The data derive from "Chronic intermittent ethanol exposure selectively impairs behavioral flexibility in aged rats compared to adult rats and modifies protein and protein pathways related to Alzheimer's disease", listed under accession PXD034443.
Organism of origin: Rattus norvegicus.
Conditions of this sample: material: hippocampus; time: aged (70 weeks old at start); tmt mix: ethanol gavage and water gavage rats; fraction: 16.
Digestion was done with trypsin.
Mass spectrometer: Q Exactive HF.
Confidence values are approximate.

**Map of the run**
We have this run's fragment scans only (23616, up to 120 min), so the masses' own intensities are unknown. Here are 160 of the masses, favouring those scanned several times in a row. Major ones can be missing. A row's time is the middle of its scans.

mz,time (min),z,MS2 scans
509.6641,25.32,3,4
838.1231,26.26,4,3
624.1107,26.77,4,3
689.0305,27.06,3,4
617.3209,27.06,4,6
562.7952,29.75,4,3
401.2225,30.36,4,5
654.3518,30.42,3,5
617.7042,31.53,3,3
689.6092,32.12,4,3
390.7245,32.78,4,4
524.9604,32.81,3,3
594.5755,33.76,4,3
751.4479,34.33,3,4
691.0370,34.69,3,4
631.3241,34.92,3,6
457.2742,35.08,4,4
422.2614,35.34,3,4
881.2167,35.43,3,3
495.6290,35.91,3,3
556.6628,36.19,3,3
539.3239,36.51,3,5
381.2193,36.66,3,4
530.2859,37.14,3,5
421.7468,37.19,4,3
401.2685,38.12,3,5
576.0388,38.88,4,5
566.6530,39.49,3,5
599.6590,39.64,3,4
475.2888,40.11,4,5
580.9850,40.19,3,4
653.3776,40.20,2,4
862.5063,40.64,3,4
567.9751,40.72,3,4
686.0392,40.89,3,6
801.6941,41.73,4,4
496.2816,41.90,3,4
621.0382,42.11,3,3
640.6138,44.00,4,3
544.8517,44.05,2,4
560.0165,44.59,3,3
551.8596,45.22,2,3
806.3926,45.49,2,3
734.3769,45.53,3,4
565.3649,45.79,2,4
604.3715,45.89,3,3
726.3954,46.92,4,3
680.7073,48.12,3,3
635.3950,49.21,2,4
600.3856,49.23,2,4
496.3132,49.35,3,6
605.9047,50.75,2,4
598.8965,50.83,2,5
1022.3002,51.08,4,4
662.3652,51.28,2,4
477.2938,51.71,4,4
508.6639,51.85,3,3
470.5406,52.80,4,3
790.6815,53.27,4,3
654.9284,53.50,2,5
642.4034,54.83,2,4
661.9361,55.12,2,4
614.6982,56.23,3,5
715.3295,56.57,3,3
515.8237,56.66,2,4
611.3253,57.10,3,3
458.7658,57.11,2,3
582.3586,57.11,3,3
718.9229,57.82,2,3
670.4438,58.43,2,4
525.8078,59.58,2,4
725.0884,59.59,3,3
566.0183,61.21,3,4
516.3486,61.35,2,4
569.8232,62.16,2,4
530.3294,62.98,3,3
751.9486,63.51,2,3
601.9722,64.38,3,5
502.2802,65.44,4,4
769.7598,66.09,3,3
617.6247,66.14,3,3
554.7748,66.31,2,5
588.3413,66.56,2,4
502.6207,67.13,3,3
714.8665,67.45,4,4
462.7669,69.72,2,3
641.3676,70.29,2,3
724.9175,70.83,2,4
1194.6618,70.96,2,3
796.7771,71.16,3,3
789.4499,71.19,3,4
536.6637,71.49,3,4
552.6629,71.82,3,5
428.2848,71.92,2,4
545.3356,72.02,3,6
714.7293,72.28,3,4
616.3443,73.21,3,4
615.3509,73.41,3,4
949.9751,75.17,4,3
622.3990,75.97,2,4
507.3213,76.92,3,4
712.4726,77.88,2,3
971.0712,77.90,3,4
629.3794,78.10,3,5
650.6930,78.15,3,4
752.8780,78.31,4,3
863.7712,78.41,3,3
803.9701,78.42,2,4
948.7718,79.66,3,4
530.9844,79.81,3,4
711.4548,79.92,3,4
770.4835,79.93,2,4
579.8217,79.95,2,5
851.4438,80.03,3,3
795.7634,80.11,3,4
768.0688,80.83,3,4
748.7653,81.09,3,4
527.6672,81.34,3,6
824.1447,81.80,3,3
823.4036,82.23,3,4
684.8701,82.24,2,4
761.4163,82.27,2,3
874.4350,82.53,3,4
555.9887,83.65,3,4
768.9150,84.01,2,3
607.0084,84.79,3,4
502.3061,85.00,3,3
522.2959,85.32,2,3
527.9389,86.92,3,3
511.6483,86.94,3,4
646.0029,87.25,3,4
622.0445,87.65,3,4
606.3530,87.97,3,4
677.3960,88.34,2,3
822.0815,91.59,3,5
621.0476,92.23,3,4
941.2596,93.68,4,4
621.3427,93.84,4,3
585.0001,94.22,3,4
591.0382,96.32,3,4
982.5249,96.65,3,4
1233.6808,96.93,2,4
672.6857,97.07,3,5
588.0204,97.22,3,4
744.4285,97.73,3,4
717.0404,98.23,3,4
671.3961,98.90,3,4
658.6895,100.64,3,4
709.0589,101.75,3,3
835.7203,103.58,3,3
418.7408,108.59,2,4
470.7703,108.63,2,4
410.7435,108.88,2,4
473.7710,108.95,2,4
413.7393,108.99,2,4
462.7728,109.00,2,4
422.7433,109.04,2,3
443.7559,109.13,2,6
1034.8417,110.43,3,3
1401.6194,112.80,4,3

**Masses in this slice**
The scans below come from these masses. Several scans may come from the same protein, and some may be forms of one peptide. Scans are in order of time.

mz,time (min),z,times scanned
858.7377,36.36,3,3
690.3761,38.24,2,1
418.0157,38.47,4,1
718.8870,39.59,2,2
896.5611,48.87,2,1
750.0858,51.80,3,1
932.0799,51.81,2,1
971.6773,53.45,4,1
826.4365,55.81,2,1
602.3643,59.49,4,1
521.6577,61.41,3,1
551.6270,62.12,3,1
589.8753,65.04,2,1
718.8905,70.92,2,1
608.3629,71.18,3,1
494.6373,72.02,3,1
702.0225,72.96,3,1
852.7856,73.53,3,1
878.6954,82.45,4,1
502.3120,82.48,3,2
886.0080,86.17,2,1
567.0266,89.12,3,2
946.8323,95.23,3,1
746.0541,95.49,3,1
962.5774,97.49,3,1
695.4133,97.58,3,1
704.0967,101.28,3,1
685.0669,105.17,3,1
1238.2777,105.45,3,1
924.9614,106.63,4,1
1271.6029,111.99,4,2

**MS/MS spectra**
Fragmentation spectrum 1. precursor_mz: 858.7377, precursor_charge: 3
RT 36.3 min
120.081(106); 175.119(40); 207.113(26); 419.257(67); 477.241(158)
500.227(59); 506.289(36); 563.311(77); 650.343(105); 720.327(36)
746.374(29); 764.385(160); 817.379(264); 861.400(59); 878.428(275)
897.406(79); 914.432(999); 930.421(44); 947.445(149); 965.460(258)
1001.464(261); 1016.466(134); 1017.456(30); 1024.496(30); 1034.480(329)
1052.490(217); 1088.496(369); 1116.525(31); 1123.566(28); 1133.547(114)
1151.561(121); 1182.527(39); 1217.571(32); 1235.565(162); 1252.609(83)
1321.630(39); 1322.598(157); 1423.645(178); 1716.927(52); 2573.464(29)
Peptide candidates:
* [TMTpro]-NSGSNNSSVTSFSSPPQDSSQR (0.99)
From: WD repeat domain 47 (Wdr47, G3V9M3)
Peaks accounted for: 120.081 immonium F | 175.119 y1 | 419.257 b1 | 477.241 y4 | 506.289 b2 | 563.311 b3 | 650.343 b4 | 720.327 y6 | 746.374 b5-H2O | 764.385 b5 | 817.379 y7 | 861.400 b6-NH3 | 878.428 b6 | 897.406 y8-NH3 | 914.432 y8 | 947.445 b7-H2O | 965.460 b7 | 1001.464 y9 | 1024.496 a8 | 1034.480 b8-H2O | 1052.490 b8 | 1088.496 y10 | 1123.566 a9 | 1133.547 b9-H2O | 1151.561 b9 | 1235.565 y11 | 1252.609 b10 | 1321.630 b11-H2O | 1322.598 y12 | 1423.645 y13

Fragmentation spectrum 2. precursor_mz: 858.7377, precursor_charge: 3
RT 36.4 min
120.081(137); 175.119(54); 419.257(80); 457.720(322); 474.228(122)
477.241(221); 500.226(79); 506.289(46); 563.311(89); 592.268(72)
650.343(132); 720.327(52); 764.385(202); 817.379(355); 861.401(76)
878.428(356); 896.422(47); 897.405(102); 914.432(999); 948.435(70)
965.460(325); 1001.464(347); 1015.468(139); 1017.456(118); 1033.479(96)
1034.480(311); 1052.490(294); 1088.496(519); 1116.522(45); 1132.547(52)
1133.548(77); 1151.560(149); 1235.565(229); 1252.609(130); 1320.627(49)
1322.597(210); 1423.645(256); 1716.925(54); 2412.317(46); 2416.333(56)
The same precursor as scan 1 and at about the same time. Shared peaks include scan 1's y6, y7, y8, y9, y10, y11, y12 and y13.
Peptide candidates:
* [TMTpro]-NSGSNNSSVTSFSSPPQDSSQR (0.99)
From: WD repeat domain 47 (Wdr47, G3V9M3)
Peaks accounted for: 120.081 immonium F | 175.119 y1 | 419.257 b1 | 457.720 y8^2+ | 477.241 y4 | 506.289 b2 | 563.311 b3 | 592.268 y5 | 650.343 b4 | 720.327 y6 | 764.385 b5 | 817.379 y7 | 861.401 b6-NH3 | 878.428 b6 | 896.422 y8-H2O | 897.405 y8-NH3 | 914.432 y8 | 948.435 b7-NH3 | 965.460 b7 | 1001.464 y9 | 1034.480 b8-H2O | 1052.490 b8 | 1088.496 y10 | 1133.548 b9-H2O | 1151.560 b9 | 1235.565 y11 | 1252.609 b10 | 1322.597 y12 | 1423.645 y13

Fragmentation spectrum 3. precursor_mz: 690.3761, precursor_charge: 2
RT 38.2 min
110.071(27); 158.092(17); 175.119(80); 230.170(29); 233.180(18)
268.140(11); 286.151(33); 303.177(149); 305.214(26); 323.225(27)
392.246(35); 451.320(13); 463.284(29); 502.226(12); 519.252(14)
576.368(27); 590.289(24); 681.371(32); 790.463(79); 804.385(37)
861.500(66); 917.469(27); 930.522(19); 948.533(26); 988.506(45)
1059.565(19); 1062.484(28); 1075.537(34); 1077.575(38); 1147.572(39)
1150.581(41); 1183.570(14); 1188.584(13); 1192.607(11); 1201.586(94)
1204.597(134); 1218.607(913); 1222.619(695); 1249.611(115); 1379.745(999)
Peptide candidates:
* [TMTpro]-SALDVASEQR (0.99)
From: SET binding factor 1 (Sbf1, M0RAP5)
Peaks accounted for: 158.092 y1-NH3 | 175.119 y1 | 286.151 y2-NH3 | 303.177 y2 | 305.214 cleaved tag | 392.246 b1 | 463.284 b2 | 502.226 y4-NH3 | 519.252 y4 | 576.368 b3 | 590.289 y5 | 681.371 precursor-H2O^2+ | 790.463 b5 | 804.385 y7 | 861.500 b6 | 917.469 y8 | 930.522 b7-H2O | 948.533 b7 | 988.506 y9 | 1059.565 b8-H2O | 1077.575 b8 | 1379.745 precursor

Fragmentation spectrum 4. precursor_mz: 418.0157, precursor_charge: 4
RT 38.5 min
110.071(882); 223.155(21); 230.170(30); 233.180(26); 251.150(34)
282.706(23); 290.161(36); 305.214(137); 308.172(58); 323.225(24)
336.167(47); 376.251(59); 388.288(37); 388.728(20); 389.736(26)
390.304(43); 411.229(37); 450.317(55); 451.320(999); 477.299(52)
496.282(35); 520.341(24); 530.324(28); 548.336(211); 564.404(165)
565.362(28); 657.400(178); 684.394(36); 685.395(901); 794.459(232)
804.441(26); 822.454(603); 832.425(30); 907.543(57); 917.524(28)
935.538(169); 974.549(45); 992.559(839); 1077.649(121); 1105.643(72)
Peptide candidates:
* [TMTpro]-ATAHHLGLLK[TMTpro] (0.99)
From: Developmentally-regulated GTP-binding protein 1 (Drg1, Q5I0F0)
Peaks accounted for: 110.071 immonium H | 223.155 int(HL-CO) | 251.150 int(HL) | 282.706 y2^2+ | 305.214 cleaved tag | 308.172 int(HLG) | 376.251 b1 | 451.320 y1 | 477.299 b2 | 520.341 a3 | 530.324 b3-H2O | 548.336 b3 | 564.404 y2 | 657.400 a4 | 685.395 b4 | 794.459 a5 | 804.441 b5-H2O | 822.454 b5 | 907.543 a6 | 917.524 b6-H2O | 935.538 b6 | 974.549 b7-H2O | 992.559 b7 | 1077.649 a8 | 1105.643 b8

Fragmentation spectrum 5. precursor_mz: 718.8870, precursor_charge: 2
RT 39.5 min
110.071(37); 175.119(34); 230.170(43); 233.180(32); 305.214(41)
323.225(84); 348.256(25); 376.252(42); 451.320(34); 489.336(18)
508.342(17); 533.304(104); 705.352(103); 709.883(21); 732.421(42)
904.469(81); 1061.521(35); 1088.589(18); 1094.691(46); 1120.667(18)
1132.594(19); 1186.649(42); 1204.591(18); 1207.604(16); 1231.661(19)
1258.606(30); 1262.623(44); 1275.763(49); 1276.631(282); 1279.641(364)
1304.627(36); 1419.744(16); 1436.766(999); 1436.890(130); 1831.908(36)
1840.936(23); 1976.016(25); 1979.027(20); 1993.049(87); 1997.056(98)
Peptide candidates:
* [TMTpro]-ALQDGDLASSR (0.99)
From: Exocyst complex component 1 (Exoc1, A0A8I5ZLJ5)
Peaks accounted for: 175.119 y1 | 305.214 cleaved tag | 348.256 a1 | 376.252 b1 | 489.336 b2 | 533.304 y5 | 705.352 y7 | 709.883 precursor-H2O^2+ | 732.421 b4 | 904.469 b6 | 1061.521 y10 | 1088.589 b8 | 1436.766 precursor

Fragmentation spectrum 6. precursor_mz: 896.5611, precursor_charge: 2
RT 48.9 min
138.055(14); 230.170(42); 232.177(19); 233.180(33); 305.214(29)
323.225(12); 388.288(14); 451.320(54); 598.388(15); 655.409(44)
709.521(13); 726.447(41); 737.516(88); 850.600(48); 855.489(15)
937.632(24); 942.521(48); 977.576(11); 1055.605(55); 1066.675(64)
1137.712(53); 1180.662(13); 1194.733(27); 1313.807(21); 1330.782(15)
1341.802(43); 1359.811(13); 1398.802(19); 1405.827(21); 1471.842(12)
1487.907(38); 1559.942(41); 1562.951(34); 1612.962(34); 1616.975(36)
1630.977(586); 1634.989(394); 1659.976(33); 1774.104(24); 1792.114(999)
Peptide candidates:
* [TMTpro]-K[TMTpro]LSEAGFK[TMTpro] (0.99)
From: WD repeat domain 47 (Wdr47, G3V9M3)
Peaks accounted for: 305.214 cleaved tag | 451.320 y1 | 598.388 y2 | 655.409 y3 | 709.521 a1 | 726.447 y4 | 737.516 b1 | 850.600 b2 | 855.489 y5 | 937.632 b3 | 942.521 y6 | 1055.605 y7 | 1066.675 b4 | 1137.712 b5 | 1194.733 b6 | 1313.807 a7 | 1341.802 b7 | 1792.114 precursor

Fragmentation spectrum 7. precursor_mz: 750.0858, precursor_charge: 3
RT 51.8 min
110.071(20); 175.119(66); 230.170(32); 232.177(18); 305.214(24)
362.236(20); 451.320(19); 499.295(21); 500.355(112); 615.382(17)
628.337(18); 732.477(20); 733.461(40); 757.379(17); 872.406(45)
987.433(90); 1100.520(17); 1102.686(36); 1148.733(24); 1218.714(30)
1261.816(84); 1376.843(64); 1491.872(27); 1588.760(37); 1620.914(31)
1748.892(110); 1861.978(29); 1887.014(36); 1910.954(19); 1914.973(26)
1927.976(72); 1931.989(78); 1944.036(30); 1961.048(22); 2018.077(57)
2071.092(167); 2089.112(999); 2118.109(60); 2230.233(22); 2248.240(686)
Peptide candidates:
* [TMTpro]-GHEEDDITK[TMTpro]DIVLR (0.99)
From: Wolframin ER transmembrane glycoprotein (Wfs1, E9PT53)
Peaks accounted for: 110.071 immonium H | 175.119 y1 | 305.214 cleaved tag | 362.236 b1 | 499.295 b2 | 500.355 y4 | 615.382 y5 | 628.337 b3 | 757.379 b4 | 872.406 b5 | 987.433 b6 | 1100.520 b7 | 1148.733 y7 | 1261.816 y8 | 1376.843 y9 | 1491.872 y10 | 1620.914 y11 | 1748.892 b10 | 1861.978 b11 | 1887.014 y13 | 1944.036 b12-NH3 | 1961.048 b12 | 2248.240 precursor

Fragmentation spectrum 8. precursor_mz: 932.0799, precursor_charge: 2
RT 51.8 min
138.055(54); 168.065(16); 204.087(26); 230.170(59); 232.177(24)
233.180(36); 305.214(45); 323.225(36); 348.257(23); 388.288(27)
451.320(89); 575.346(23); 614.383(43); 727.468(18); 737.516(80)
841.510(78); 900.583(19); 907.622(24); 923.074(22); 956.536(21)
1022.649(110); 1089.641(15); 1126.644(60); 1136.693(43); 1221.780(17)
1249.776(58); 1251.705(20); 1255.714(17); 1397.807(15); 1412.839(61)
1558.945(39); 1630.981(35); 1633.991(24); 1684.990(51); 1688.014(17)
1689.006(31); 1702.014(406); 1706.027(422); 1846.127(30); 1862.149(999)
Peptide candidates:
* [TMTpro]-K[TMTpro]GLDNLYK[TMTpro] (0.99)
From: Exocyst complex component 1 (Exoc1, A0A8I5ZLJ5)
Peaks accounted for: 305.214 cleaved tag | 451.320 y1 | 614.383 y2 | 727.468 y3 | 737.516 b1 | 841.510 y4 | 907.622 b3 | 923.074 precursor-H2O^2+ | 956.536 y5 | 1022.649 b4 | 1126.644 y7 | 1136.693 b5 | 1221.780 a6 | 1249.776 b6 | 1412.839 b7

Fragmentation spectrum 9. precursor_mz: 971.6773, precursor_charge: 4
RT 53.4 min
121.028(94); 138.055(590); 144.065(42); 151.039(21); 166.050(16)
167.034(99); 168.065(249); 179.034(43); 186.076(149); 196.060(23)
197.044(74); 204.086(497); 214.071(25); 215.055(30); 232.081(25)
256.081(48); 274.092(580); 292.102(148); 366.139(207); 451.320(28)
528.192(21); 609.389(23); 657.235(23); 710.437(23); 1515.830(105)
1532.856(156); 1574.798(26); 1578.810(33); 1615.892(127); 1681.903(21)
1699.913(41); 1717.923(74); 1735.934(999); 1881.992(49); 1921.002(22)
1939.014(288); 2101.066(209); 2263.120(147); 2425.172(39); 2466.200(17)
Peptide candidates:
* [TMTpro]-EQN[Glycan:HexNAc4Hex5Fuc1NeuAc2]FTSAK[TMTpro] (0.90)
From: Isoform 2 of Leukocyte surface antigen CD47 (Cd47, P97829-2) (or a close relative)
Peaks accounted for: 138.055 HexNAc fragment oxonium | 144.065 HexNAc fragment oxonium | 168.065 HexNAc-2H2O oxonium | 186.076 HexNAc-H2O oxonium | 204.086 HexNAc oxonium | 274.092 NeuAc-H2O oxonium | 292.102 NeuAc oxonium | 366.139 HexHexNAc oxonium | 451.320 y1 | 528.192 Hex2HexNAc oxonium | 609.389 y3 | 657.235 HexHexNAcNeuAc oxonium | 710.437 y4 | 1532.856 Y0 | 1735.934 Y1 | 1881.992 Y1+Fuc | 1939.014 Y2 | 2101.066 Y3 | 2263.120 Y4 | 2425.172 Y5

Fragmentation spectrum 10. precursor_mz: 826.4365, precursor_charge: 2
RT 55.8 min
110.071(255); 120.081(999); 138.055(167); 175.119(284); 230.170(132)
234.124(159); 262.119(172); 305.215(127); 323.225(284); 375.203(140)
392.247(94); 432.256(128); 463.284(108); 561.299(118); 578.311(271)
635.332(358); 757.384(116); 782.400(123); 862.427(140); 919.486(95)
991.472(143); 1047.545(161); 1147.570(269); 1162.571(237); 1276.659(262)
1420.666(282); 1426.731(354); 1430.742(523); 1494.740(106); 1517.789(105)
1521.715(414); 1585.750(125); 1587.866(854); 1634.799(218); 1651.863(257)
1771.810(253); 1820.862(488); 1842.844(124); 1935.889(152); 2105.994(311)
Peptide candidates:
* [TMTpro]-LANIDEEM[Oxidation]LQR (0.60)
* something unlisted (0.40)
From: Arginine--tRNA ligase, cytoplasmic (Rars1, P40329), if the peptide is right
Peaks accounted for: 175.119 y1 | 305.215 cleaved tag | 757.384 y6-CH4SO | 1651.863 precursor

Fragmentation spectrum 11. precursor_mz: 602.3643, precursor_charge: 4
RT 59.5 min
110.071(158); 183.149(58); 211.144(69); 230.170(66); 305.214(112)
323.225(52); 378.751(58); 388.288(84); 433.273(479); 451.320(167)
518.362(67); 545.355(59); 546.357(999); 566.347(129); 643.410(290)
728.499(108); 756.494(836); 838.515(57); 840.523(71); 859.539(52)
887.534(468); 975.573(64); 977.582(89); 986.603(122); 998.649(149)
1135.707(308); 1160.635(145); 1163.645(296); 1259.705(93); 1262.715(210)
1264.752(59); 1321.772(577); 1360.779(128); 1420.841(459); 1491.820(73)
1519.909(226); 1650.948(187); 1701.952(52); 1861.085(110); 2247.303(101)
Peptide candidates:
* [TMTpro]-QLPLMVVGEHK[TMTpro]DK[TMTpro] (0.99)
From: WD repeat domain 47 (Wdr47, G3V9M3)
Peaks accounted for: 110.071 immonium H | 183.149 int(LP-CO) | 211.144 int(LP) | 305.214 cleaved tag | 433.273 b1 | 451.320 y1 | 518.362 a2 | 546.357 b2 | 566.347 y2 | 643.410 b3 | 728.499 a4 | 756.494 b4 | 859.539 a5 | 887.534 b5 | 986.603 b6 | 998.649 y3 | 1135.707 y4 | 1264.752 y5 | 1321.772 y6 | 1420.841 y7 | 1519.909 y8 | 1650.948 y9 | 1861.085 y11

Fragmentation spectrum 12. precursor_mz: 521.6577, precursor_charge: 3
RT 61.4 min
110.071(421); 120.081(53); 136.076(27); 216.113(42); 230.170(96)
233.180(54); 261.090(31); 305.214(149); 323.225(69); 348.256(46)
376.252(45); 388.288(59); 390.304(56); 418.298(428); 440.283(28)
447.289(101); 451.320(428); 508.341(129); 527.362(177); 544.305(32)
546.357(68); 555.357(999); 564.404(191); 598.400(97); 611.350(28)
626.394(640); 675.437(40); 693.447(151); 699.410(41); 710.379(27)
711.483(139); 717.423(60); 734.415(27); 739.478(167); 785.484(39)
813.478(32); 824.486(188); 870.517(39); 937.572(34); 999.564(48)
Peptide candidates:
* [TMTpro]-LHAIMEIK[TMTpro] (0.99)
From: Wolframin ER transmembrane glycoprotein (Wfs1, E9PT53)
Peaks accounted for: 110.071 immonium H | 261.090 int(ME) | 305.214 cleaved tag | 390.304 a1 | 418.298 b1 | 451.320 y1 | 527.362 a2 | 555.357 b2 | 564.404 y2 | 598.400 a3 | 626.394 b3 | 675.437 y3-H2O | 693.447 y3 | 711.483 a4 | 739.478 b4 | 824.486 y4 | 870.517 b5 | 937.572 y5 | 999.564 b6

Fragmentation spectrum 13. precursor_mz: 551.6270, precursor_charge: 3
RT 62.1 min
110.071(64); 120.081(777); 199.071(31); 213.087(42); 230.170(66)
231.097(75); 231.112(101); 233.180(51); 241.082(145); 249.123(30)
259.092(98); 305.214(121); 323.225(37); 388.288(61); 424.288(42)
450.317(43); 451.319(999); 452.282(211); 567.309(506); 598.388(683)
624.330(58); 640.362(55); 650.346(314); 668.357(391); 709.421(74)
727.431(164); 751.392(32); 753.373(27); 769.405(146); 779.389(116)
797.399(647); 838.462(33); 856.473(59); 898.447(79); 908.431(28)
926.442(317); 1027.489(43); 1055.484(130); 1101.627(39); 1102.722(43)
Peptide candidates:
* [TMTpro]-FDTEEEFK[TMTpro] (0.99)
From: Arginine--tRNA ligase, cytoplasmic (Rars1, P40329)
Peaks accounted for: 120.081 immonium F | 213.087 int(TE-H2O) | 231.097 int(TE) | 241.082 int(EE-H2O) | 259.092 int(EE) | 305.214 cleaved tag | 424.288 a1 | 451.319 y1 | 452.282 b1 | 567.309 b2 | 598.388 y2 | 640.362 a3 | 650.346 b3-H2O | 668.357 b3 | 709.421 y3-H2O | 727.431 y3 | 769.405 a4 | 779.389 b4-H2O | 797.399 b4 | 838.462 y4-H2O | 856.473 y4 | 898.447 a5 | 908.431 b5-H2O | 926.442 b5 | 1027.489 a6 | 1055.484 b6

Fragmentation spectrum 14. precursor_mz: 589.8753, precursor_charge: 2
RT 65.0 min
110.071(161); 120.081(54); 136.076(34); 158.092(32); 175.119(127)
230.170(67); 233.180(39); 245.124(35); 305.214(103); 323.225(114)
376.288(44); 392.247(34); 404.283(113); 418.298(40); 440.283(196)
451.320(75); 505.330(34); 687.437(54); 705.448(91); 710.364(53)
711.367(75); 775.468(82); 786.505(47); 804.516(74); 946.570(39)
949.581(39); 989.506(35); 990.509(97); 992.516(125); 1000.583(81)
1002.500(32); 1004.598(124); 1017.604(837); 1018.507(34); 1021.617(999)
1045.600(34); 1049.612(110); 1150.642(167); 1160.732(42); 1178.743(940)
Peptide candidates:
* [TMTpro]-VTLSVLSR (0.90)
From: Pirin (Pir, Q5M827)
Peaks accounted for: 158.092 y1-NH3 | 175.119 y1 | 245.124 y2-NH3 | 305.214 cleaved tag | 376.288 a1 | 404.283 b1 | 505.330 b2 | 687.437 b4-H2O | 705.448 b4 | 775.468 y7 | 786.505 b5-H2O | 804.516 b5 | 1178.743 precursor

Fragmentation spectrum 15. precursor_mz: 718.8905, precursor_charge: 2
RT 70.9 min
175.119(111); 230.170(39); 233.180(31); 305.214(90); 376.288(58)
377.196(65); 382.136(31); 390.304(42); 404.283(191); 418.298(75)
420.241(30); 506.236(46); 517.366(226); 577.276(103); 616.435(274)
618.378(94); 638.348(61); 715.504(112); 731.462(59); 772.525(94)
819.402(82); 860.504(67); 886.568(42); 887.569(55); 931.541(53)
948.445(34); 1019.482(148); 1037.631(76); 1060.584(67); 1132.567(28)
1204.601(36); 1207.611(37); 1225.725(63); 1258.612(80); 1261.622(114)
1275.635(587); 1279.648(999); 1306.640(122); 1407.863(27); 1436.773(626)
Peptide candidates:
* [TMTpro]-IAEIEAEMAR (0.99)
From: Developmentally-regulated GTP-binding protein 1 (Drg1, Q5I0F0)
Peaks accounted for: 175.119 y1 | 305.214 cleaved tag | 377.196 y3 | 390.304 a1 | 418.298 b1 | 506.236 y4 | 577.276 y5 | 618.378 b3 | 731.462 b4 | 819.402 y7 | 860.504 b5 | 931.541 b6 | 948.445 y8 | 1019.482 y9 | 1060.584 b7 | 1436.773 precursor

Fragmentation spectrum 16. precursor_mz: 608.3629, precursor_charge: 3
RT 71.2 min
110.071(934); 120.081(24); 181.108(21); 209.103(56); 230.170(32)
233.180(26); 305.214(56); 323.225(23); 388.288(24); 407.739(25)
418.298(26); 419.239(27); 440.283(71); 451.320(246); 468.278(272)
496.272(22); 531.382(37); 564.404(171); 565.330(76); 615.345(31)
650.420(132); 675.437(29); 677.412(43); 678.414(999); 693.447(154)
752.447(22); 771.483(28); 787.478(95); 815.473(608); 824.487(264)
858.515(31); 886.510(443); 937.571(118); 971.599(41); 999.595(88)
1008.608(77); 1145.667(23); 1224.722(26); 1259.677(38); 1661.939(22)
Against scan 12, the neutral mass is about 260.12 Da heavier. Recurring here: scan 12's y1, y2, y3, y4 and y5. Shifted by that mass: scan 12's b1 to 678.414 (b3 here), b2 to 815.473 (b4 here), b3 to 886.510 (b5 here), b4 to 999.595 (b6 here), b6 to 1259.677 (b8 here).
Peptide candidates:
* [TMTpro]-YPLHAIMEIK[TMTpro] (0.99)
From: Wolframin ER transmembrane glycoprotein (Wfs1, E9PT53)
Peaks accounted for: 110.071 immonium H | 181.108 int(HA-CO) | 209.103 int(HA) | 305.214 cleaved tag | 419.239 int(PLHA) | 440.283 a1 | 451.320 y1 | 468.278 b1 | 564.404 y2 | 565.330 b2 | 650.420 a3 | 675.437 y3-H2O | 678.414 b3 | 693.447 y3 | 787.478 a4 | 815.473 b4 | 824.487 y4 | 858.515 a5 | 886.510 b5 | 937.571 y5 | 971.599 a6 | 999.595 b6 | 1008.608 y6 | 1145.667 y7 | 1259.677 b8

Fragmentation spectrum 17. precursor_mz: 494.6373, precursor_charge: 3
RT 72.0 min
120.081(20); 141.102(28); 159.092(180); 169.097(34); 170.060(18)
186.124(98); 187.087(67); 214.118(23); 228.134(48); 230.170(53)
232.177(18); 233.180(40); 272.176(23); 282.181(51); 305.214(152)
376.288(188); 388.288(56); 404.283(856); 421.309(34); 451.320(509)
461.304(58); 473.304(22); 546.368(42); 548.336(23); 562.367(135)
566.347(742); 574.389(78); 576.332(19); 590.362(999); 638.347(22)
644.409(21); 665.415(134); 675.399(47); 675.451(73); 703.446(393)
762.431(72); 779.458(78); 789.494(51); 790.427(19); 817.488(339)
Peptide candidates:
* [TMTpro]-VWLNVDK[TMTpro] (0.99)
From: Inositol polyphosphate-4-phosphatase type I A (Inpp4a, Q62784)
Peaks accounted for: 159.092 immonium W | 186.124 int(NV-CO) | 214.118 int(NV) | 228.134 int(LN) | 305.214 cleaved tag | 376.288 a1 | 404.283 b1 | 451.320 y1 | 548.336 y2-H2O | 562.367 a2 | 566.347 y2 | 590.362 b2 | 665.415 y3 | 675.451 a3 | 703.446 b3 | 762.431 y4-NH3 | 779.458 y4 | 789.494 a4 | 817.488 b4

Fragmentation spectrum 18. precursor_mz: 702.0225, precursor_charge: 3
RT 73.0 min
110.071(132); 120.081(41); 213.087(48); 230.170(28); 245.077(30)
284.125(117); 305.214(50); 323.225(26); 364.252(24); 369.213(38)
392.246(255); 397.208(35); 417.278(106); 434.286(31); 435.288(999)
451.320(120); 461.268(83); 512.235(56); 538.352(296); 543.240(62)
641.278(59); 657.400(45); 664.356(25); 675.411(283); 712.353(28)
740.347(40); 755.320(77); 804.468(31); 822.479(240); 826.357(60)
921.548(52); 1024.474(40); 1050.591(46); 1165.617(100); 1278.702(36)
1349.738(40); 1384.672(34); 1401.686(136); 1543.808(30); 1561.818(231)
Peptide candidates:
* [TMTpro]-SC[Trioxidation]PDAIDEVFHSK[TMTpro] (0.90)
From: CD9 antigen (Cd9, P40241)
Peaks accounted for: 110.071 immonium H | 120.081 immonium F | 213.087 int(PD) | 245.077 int(DE) | 284.125 int(PDA) | 305.214 cleaved tag | 364.252 a1 | 392.246 b1 | 397.208 int(PDAI) | 451.320 y1 | 512.235 int(PDAID) | 538.352 y2 | 543.240 b2 | 641.278 int(PDAIDE) | 657.400 y3-H2O | 675.411 y3 | 755.320 b4 | 804.468 y4-H2O | 822.479 y4 | 826.357 b5 | 921.548 y5 | 1050.591 y6 | 1165.617 y7 | 1278.702 y8 | 1349.738 y9 | 1543.808 y11-H2O | 1561.818 y11

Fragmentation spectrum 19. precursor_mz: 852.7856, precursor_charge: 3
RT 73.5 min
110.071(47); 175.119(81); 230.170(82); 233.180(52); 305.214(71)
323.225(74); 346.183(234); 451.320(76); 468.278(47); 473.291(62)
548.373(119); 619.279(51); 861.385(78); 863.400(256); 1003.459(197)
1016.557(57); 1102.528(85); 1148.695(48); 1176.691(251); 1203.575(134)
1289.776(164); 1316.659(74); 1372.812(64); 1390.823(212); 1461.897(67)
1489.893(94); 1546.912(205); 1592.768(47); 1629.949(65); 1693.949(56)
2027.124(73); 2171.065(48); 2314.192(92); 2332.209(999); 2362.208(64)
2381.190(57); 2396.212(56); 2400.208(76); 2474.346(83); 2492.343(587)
Peptide candidates:
* [TMTpro]-YK[TMTpro]FEITVGM[Oxidation]PFGTN[Deamidated]GNR (0.98)
From: Wolframin ER transmembrane glycoprotein (Wfs1, E9PT53)
Peaks accounted for: 175.119 y1 | 305.214 cleaved tag | 346.183 y3 | 468.278 b1 | 619.279 y6 | 863.400 y8 | 1003.459 y10-CH4SO | 1102.528 y11-CH4SO | 1148.695 a4 | 1176.691 b4 | 1203.575 y12-CH4SO | 1289.776 b5 | 1316.659 y13-CH4SO | 1372.812 b6-H2O | 1390.823 b6 | 1461.897 a7 | 1489.893 b7 | 1546.912 b8 | 1592.768 y15-CH4SO | 1629.949 b9-CH4SO | 1693.949 b9

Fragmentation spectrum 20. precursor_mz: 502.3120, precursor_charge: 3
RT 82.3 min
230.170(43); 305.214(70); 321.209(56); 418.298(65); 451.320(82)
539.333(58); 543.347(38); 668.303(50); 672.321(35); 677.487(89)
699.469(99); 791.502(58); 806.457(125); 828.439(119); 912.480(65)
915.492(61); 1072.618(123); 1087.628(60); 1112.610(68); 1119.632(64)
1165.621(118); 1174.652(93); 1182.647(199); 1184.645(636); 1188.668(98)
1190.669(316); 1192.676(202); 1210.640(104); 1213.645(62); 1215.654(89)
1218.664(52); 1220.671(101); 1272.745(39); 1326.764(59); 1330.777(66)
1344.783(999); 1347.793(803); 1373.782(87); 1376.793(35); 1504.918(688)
Peptide candidates: unidentified

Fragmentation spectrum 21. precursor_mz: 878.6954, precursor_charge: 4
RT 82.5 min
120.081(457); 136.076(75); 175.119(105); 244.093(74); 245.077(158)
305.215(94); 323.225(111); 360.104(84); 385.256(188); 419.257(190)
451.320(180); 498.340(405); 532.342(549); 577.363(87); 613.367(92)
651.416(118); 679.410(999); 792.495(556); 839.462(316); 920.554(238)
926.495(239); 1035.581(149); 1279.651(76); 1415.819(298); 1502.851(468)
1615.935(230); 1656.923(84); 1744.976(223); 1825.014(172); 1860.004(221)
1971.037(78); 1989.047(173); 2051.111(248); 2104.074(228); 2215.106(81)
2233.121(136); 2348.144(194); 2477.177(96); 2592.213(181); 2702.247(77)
Peptide candidates:
* [TMTpro]-NLFLQDEDEDEDELSGK[TMTpro]SPEDLPLR (0.99)
From: Wolframin ER transmembrane glycoprotein (Wfs1, E9PT53)
Peaks accounted for: 120.081 immonium F | 175.119 y1 | 244.093 int(QD) | 245.077 int(DE) | 305.215 cleaved tag | 360.104 int(DED) | 385.256 y3 | 419.257 b1 | 498.340 y4 | 532.342 b2 | 577.363 int(SGK[TMTpro]) | 613.367 y5 | 651.416 a3 | 679.410 b3 | 792.495 b4 | 839.462 y7 | 920.554 b5 | 926.495 y8 | 1035.581 b6 | 1279.651 b8 | 1415.819 y10 | 1502.851 y11 | 1615.935 y12 | 1744.976 y13 | 1860.004 y14 | 1971.037 y15-H2O | 1989.047 y15 | 2104.074 y16 | 2215.106 y17-H2O | 2233.121 y17 | 2348.144 y18 | 2477.177 y19 | 2592.213 y20 | 2702.247 y21-H2O

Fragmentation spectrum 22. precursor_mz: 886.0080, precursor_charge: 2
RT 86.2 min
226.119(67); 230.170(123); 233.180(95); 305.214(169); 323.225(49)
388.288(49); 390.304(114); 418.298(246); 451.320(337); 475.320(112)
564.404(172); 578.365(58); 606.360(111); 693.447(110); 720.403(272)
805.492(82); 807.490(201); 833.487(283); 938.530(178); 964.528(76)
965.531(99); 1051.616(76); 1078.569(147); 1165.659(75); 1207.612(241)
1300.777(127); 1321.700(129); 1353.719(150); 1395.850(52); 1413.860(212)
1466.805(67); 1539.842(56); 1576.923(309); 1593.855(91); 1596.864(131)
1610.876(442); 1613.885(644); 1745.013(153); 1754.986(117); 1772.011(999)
Peptide candidates:
* [TMTpro]-LGMNLMNELK[TMTpro] (0.99)
From: TPD52 like 1 (Tpd52l1, A0A8I6G8U7)
Peaks accounted for: 305.214 cleaved tag | 390.304 a1 | 418.298 b1 | 451.320 y1 | 475.320 b2 | 564.404 y2 | 578.365 a3 | 606.360 b3 | 693.447 y3 | 720.403 b4 | 805.492 a5 | 807.490 y4 | 833.487 b5 | 938.530 y5 | 964.528 b6 | 1051.616 y6 | 1078.569 b7 | 1165.659 y7 | 1207.612 b8 | 1353.719 y9

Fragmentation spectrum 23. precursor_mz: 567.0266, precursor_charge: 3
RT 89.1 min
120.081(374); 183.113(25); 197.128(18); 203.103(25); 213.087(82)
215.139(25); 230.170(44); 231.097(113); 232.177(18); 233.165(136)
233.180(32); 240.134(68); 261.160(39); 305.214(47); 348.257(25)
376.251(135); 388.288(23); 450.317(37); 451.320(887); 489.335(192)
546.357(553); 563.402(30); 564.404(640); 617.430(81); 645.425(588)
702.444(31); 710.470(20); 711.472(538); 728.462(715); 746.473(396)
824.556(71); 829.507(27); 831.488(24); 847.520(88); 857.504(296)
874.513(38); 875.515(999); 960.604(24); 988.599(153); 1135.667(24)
Peptide candidates:
* [TMTpro]-ALGVTEIFIK[TMTpro] (0.99)
From: Neuroserpin (Serpini1, Q9JLD2)
Peaks accounted for: 120.081 immonium F | 203.103 int(TE-CO) | 213.087 int(TE-H2O) | 231.097 int(TE) | 233.165 int(IF-CO) | 261.160 int(IF) | 305.214 cleaved tag | 348.257 a1 | 376.251 b1 | 451.320 y1 | 489.335 b2 | 546.357 b3 | 564.404 y2 | 617.430 a4 | 645.425 b4 | 711.472 y3 | 728.462 b5-H2O | 746.473 b5 | 824.556 y4 | 847.520 a6 | 857.504 b6-H2O | 875.515 b6 | 960.604 a7 | 988.599 b7 | 1135.667 b8

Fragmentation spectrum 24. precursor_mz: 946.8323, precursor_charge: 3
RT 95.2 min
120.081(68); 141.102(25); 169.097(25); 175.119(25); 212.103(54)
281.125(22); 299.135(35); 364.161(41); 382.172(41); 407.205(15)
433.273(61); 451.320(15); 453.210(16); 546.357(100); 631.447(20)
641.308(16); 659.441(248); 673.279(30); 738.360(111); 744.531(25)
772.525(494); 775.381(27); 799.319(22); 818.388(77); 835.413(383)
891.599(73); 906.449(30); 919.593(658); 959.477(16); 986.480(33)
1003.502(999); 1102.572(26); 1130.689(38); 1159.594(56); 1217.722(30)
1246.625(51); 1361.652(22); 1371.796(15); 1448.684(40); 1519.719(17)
Peptide candidates:
* [TMTpro]-QLLLFPNSTASDSGVPAPPSFTMR selected as M+1 (0.99)
From: RAF proto-oncogene serine/threonine-protein kinase (Raf1, P11345)
Peaks accounted for: 120.081 immonium F | 141.102 int(PA-CO) | 169.097 int(PA) | 175.119 y1 | 212.103 int(PN) | 281.125 int(PNS-H2O) | 299.135 int(PNS) | 407.205 y3 | 433.273 b1 | 546.357 b2 | 631.447 a3 | 641.308 y5 | 659.441 b3 | 738.360 y6 | 744.531 a4 | 772.525 b4 | 818.388 y7-NH3 | 835.413 y7 | 891.599 a5 | 906.449 y8 | 919.593 b5 | 986.480 y9-NH3 | 1003.502 y9 | 1102.572 y10 | 1130.689 b7 | 1159.594 y11 | 1217.722 b8 | 1246.625 y12 | 1361.652 y13 | 1371.796 b10-H2O | 1448.684 y14 | 1519.719 y15

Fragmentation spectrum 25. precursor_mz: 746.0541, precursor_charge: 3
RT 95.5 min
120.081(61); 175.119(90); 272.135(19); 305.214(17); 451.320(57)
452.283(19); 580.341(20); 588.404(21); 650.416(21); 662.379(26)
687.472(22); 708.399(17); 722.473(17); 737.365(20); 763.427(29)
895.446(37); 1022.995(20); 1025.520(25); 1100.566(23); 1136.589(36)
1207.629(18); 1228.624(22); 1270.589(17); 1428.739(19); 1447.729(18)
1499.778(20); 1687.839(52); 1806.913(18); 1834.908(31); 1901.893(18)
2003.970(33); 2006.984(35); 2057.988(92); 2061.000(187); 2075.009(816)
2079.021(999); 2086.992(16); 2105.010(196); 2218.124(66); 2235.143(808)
Peptide candidates:
* [TMTpro]-FQQQLEQLSAMGFLNR with a sodium ion in place of a proton (+21.982 Da) (unlocalised) (0.40)
* something unlisted (0.60)
From: Ubiquilin-1 (Ubqln1, Q9JJP9), if the peptide is right
Peaks accounted for: 120.081 immonium F | 175.119 y1 | 272.135 y2-NH3 | 305.214 cleaved tag | 452.283 b1 | 580.341 b2 | 708.399 b3 | 895.446 y8 | 1100.566 b6 | 1136.589 y10 | 1228.624 b7 | 1270.589 y11-NH3 | 1428.739 b9 | 1499.778 b10 | 1687.839 b12 | 1806.913 a13 | 1834.908 b13

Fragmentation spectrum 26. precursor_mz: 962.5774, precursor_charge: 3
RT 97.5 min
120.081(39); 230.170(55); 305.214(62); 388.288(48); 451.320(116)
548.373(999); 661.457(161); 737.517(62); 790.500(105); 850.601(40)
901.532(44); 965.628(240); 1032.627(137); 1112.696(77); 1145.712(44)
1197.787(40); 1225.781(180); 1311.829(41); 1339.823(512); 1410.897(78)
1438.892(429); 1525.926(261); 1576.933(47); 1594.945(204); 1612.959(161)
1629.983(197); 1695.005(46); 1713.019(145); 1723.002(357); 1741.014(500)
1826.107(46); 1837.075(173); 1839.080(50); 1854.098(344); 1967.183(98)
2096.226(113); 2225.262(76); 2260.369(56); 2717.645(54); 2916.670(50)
Peptide candidates:
* [TMTpro]-K[TMTpro]IDFLNVSSQLLEELPK[TMTpro] (0.99)
From: Exocyst complex component 1 (Exoc1, A0A8I5ZLJ5)
Peaks accounted for: 120.081 immonium F | 305.214 cleaved tag | 451.320 y1 | 548.373 y2 | 661.457 y3 | 737.517 b1 | 790.500 y4 | 850.601 b2 | 901.532 y5-H2O | 965.628 b3 | 1032.627 y6 | 1112.696 b4 | 1145.712 y7 | 1197.787 a5 | 1225.781 b5 | 1311.829 a6 | 1339.823 b6 | 1410.897 a7 | 1438.892 b7 | 1525.926 b8 | 1594.945 b9-H2O | 1612.959 b9 | 1713.019 a10 | 1723.002 b10-H2O | 1741.014 b10 | 1826.107 a11 | 1837.075 b11-NH3 | 1854.098 b11 | 1967.183 b12 | 2096.226 b13 | 2225.262 b14

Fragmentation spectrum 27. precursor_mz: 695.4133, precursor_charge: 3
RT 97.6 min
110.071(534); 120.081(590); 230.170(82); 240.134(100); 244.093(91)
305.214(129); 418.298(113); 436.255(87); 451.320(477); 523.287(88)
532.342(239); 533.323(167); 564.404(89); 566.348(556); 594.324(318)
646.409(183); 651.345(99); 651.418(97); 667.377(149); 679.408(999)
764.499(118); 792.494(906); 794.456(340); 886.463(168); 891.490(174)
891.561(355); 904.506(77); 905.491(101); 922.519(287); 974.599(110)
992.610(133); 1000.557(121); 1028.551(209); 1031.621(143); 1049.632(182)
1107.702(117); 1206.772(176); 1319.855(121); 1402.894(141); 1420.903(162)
Peptide candidates:
* [TMTpro]-LNFIVTGLQDIDK[TMTpro] (0.99)
From: Mediator of RNA polymerase II transcription subunit 10 (Med10, D4A7K6)
Peaks accounted for: 120.081 immonium F | 244.093 int(QD) | 305.214 cleaved tag | 418.298 b1 | 451.320 y1 | 532.342 b2 | 566.348 y2 | 651.418 a3 | 679.408 b3 | 764.499 a4 | 792.494 b4 | 794.456 y4 | 891.561 b5 | 904.506 y5-H2O | 905.491 y5-NH3 | 922.519 y5 | 974.599 b6-H2O | 992.610 b6 | 1031.621 b7-H2O | 1049.632 b7

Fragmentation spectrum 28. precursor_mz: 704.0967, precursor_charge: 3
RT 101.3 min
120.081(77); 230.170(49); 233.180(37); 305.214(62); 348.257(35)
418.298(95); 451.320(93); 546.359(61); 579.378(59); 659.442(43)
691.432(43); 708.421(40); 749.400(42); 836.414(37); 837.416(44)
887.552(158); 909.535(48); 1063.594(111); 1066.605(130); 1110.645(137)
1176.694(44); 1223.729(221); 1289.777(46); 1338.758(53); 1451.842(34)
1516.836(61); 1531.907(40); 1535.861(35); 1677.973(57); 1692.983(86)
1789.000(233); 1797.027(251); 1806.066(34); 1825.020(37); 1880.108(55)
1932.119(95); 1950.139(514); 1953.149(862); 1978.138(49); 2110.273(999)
Peptide candidates: not identified

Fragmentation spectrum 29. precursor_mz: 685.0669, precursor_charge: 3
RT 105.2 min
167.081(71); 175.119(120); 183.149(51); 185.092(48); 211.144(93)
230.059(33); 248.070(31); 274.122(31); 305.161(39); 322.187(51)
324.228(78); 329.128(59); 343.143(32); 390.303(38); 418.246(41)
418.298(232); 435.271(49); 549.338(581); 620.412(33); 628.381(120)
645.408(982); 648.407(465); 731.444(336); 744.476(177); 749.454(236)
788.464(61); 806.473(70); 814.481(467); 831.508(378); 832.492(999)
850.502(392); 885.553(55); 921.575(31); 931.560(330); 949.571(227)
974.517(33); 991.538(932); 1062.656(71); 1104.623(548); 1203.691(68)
Peptide candidates:
* [TMTpro]-IMVTTVIC[Carbamidomethyl]SVPLLFR (0.99)
From: Wolframin ER transmembrane glycoprotein (Wfs1, E9PT53)
Peaks accounted for: 175.119 y1 | 183.149 int(PL-CO) | 211.144 int(PL) | 230.059 int(C[Carbamidomethyl]S-H2O) | 248.070 int(C[Carbamidomethyl]S) | 274.122 int(IC[Carbamidomethyl]) | 305.161 y2-NH3 | 322.187 y2 | 324.228 int(PLL) | 390.303 a1 | 418.246 y3-NH3 | 418.298 b1 | 435.271 y3 | 549.338 b2 | 620.412 a3 | 628.381 y5-NH3 | 645.408 y5 | 648.407 b3 | 731.444 b4-H2O | 744.476 y6 | 749.454 b4 | 814.481 y7-NH3 | 831.508 y7 | 832.492 b5-H2O | 850.502 b5 | 921.575 a6 | 931.560 b6-H2O | 949.571 b6 | 974.517 y8-NH3 | 991.538 y8 | 1062.656 b7 | 1104.623 y9 | 1203.691 y10

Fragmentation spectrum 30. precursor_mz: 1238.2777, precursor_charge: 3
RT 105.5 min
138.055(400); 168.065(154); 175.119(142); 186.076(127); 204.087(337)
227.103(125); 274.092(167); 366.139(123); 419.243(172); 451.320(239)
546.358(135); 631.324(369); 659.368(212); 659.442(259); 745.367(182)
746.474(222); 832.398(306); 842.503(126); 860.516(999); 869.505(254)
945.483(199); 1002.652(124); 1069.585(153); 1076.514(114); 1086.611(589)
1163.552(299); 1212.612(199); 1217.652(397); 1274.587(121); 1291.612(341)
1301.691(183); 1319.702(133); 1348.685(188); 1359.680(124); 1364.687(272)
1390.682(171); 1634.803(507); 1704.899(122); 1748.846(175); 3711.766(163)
Peptide candidates:
* [TMTpro]-QLLSNPEMM[Oxidation]VQIMENPFVQSMLSNPDLMR (0.90)
* [TMTpro]-QLLSNPEMMVQIM[Oxidation]ENPFVQSMLSNPDLMR (0.05)
The doubt is over which residue is modified.
From: Ubiquilin-1 (Ubqln1, Q9JJP9)
Peaks accounted for (top candidate): 175.119 y1 | 227.103 int(PE) | 419.243 y3 | 546.358 b2 | 631.324 y5 | 659.442 b3 | 745.367 y6 | 746.474 b4 | 832.398 y7 | 842.503 b5-H2O | 860.516 b5 | 945.483 y8 | 1069.585 b7-NH3 | 1076.514 y9 | 1086.611 b7 | 1163.552 y10 | 1217.652 b8 | 1274.587 y11-NH3 | 1291.612 y11 | 1364.687 b9 | 1390.682 y12 | 1634.803 y14 | 1704.899 b12 | 1748.846 y15

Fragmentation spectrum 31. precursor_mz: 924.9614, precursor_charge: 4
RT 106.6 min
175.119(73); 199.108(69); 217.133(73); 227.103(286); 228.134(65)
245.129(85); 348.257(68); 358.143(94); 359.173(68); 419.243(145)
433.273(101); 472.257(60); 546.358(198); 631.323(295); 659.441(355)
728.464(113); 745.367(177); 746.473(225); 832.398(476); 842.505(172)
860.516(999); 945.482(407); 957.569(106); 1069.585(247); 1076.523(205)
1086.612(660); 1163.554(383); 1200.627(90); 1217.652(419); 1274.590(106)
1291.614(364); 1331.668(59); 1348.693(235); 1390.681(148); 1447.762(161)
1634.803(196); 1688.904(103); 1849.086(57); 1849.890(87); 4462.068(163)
Compared with scan 30, the neutral mass is about 15.99 Da lighter. Shared peaks include that scan's y6, y7, y8, y9, y10, y11, y12 and y14. Moved by the same mass: scan 30's b9 to 1348.693, b12 to 1688.904.
Peptide candidates:
* [TMTpro]-QLLSNPEMMVQIMENPFVQSMLSNPDLMR (0.99)
From: Ubiquilin-1 (Ubqln1, Q9JJP9)
Peaks accounted for: 175.119 y1 | 199.108 int(PE-CO) | 217.133 int(PF-CO) | 227.103 int(PE) | 228.134 int(VQ) | 245.129 int(PF) | 358.143 int(PEM) | 359.173 int(MVQ) | 419.243 y3 | 433.273 b1 | 472.257 int(MVQI) | 546.358 b2 | 631.323 y5 | 659.441 b3 | 728.464 b4-H2O | 745.367 y6 | 746.473 b4 | 832.398 y7 | 842.505 b5-H2O | 860.516 b5 | 945.482 y8 | 957.569 b6 | 1069.585 b7-NH3 | 1076.523 y9 | 1086.612 b7 | 1163.554 y10 | 1200.627 b8-NH3 | 1217.652 b8 | 1274.590 y11-NH3 | 1291.614 y11 | 1331.668 b9-NH3 | 1348.693 b9 | 1390.681 y12 | 1447.762 b10 | 1634.803 y14 | 1688.904 b12

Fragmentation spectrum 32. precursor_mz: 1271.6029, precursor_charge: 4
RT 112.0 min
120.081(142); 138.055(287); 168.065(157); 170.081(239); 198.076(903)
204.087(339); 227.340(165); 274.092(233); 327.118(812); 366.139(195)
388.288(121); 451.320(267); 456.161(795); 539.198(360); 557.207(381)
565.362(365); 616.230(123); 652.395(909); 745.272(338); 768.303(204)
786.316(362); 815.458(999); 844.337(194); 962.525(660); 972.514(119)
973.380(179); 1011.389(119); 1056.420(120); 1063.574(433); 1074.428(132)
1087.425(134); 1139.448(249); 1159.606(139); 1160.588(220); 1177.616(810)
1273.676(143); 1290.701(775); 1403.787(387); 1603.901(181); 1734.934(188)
Peptide candidates: unidentified

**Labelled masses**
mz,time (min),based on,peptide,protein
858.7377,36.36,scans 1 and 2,[TMTpro]-NSGSNNSSVTSFSSPPQDSSQR,Wdr47
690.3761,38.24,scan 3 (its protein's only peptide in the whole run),[TMTpro]-SALDVASEQR,Sbf1 (rests on one peptide)
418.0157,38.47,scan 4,[TMTpro]-ATAHHLGLLK[TMTpro],Drg1
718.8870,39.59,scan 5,[TMTpro]-ALQDGDLASSR,Exoc1
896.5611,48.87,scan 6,[TMTpro]-K[TMTpro]LSEAGFK[TMTpro],Wdr47
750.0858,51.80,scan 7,[TMTpro]-GHEEDDITK[TMTpro]DIVLR,Wfs1
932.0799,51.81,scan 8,[TMTpro]-K[TMTpro]GLDNLYK[TMTpro],Exoc1
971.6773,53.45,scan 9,[TMTpro]-EQN[Glycan:HexNAc4Hex5Fuc1NeuAc2]FTSAK[TMTpro],Cd47 (or a close relative)
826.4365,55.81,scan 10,[TMTpro]-LANIDEEM[Oxidation]LQR (uncertain),"Rars1, if the peptide is right"
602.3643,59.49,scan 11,[TMTpro]-QLPLMVVGEHK[TMTpro]DK[TMTpro],Wdr47
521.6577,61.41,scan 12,[TMTpro]-LHAIMEIK[TMTpro],Wfs1
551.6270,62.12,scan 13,[TMTpro]-FDTEEEFK[TMTpro],Rars1
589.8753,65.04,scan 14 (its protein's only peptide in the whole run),[TMTpro]-VTLSVLSR,Pir (rests on one peptide)
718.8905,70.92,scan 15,[TMTpro]-IAEIEAEMAR,Drg1
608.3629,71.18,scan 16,[TMTpro]-YPLHAIMEIK[TMTpro],Wfs1
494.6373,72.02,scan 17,[TMTpro]-VWLNVDK[TMTpro],Inpp4a
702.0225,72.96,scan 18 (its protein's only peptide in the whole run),[TMTpro]-SC[Trioxidation]PDAIDEVFHSK[TMTpro],Cd9 (rests on one peptide)
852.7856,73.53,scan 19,[TMTpro]-YK[TMTpro]FEITVGM[Oxidation]PFGTN[Deamidated]GNR,Wfs1
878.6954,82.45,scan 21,[TMTpro]-NLFLQDEDEDEDELSGK[TMTpro]SPEDLPLR,Wfs1
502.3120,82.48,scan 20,unassigned,-
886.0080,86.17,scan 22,[TMTpro]-LGMNLMNELK[TMTpro],Tpd52l1
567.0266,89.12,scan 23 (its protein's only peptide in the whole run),[TMTpro]-ALGVTEIFIK[TMTpro],Serpini1 (rests on one peptide)
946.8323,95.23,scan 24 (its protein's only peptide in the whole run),[TMTpro]-QLLLFPNSTASDSGVPAPPSFTMR selected as M+1,Raf1 (rests on one peptide)
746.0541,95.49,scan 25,[TMTpro]-FQQQLEQLSAMGFLNR with a sodium ion in place of a proton (+21.982 Da) (unlocalised) (only a guess),"Ubqln1, if the peptide is right"
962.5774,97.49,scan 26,[TMTpro]-K[TMTpro]IDFLNVSSQLLEELPK[TMTpro],Exoc1
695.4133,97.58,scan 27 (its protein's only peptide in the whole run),[TMTpro]-LNFIVTGLQDIDK[TMTpro],Med10 (rests on one peptide)
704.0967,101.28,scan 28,unassigned,-
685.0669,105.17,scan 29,[TMTpro]-IMVTTVIC[Carbamidomethyl]SVPLLFR,Wfs1
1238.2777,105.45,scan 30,[TMTpro]-QLLSNPEMM[Oxidation]VQIMENPFVQSMLSNPDLMR (site uncertain),Ubqln1
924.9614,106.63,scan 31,[TMTpro]-QLLSNPEMMVQIMENPFVQSMLSNPDLMR,Ubqln1
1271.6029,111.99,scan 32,unassigned,-

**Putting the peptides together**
- Scans 1, 2, 6 and 11: 3 peptides of WD repeat domain 47 (Wdr47, G3V9M3). These scans cover residues 188-195, 518-539 and 887-899 of its 928 residues.
- Scans 4 and 15: 2 peptides of Developmentally-regulated GTP-binding protein 1 (Drg1, Q5I0F0). These scans cover residues 8-17 and 23-32 of its 367 residues.
- Scans 5, 8 and 26: 3 peptides of Exocyst complex component 1 (Exoc1, A0A8I5ZLJ5). These scans cover residues 126-142, 296-306 and 848-855 of its 919 residues.
- Scans 7, 12, 16, 19, 21 and 29: 6 peptides of Wolframin ER transmembrane glycoprotein (Wfs1, E9PT53). These scans cover residues 316-340, 346-355, 652-666 and 828-858 of its 943 residues.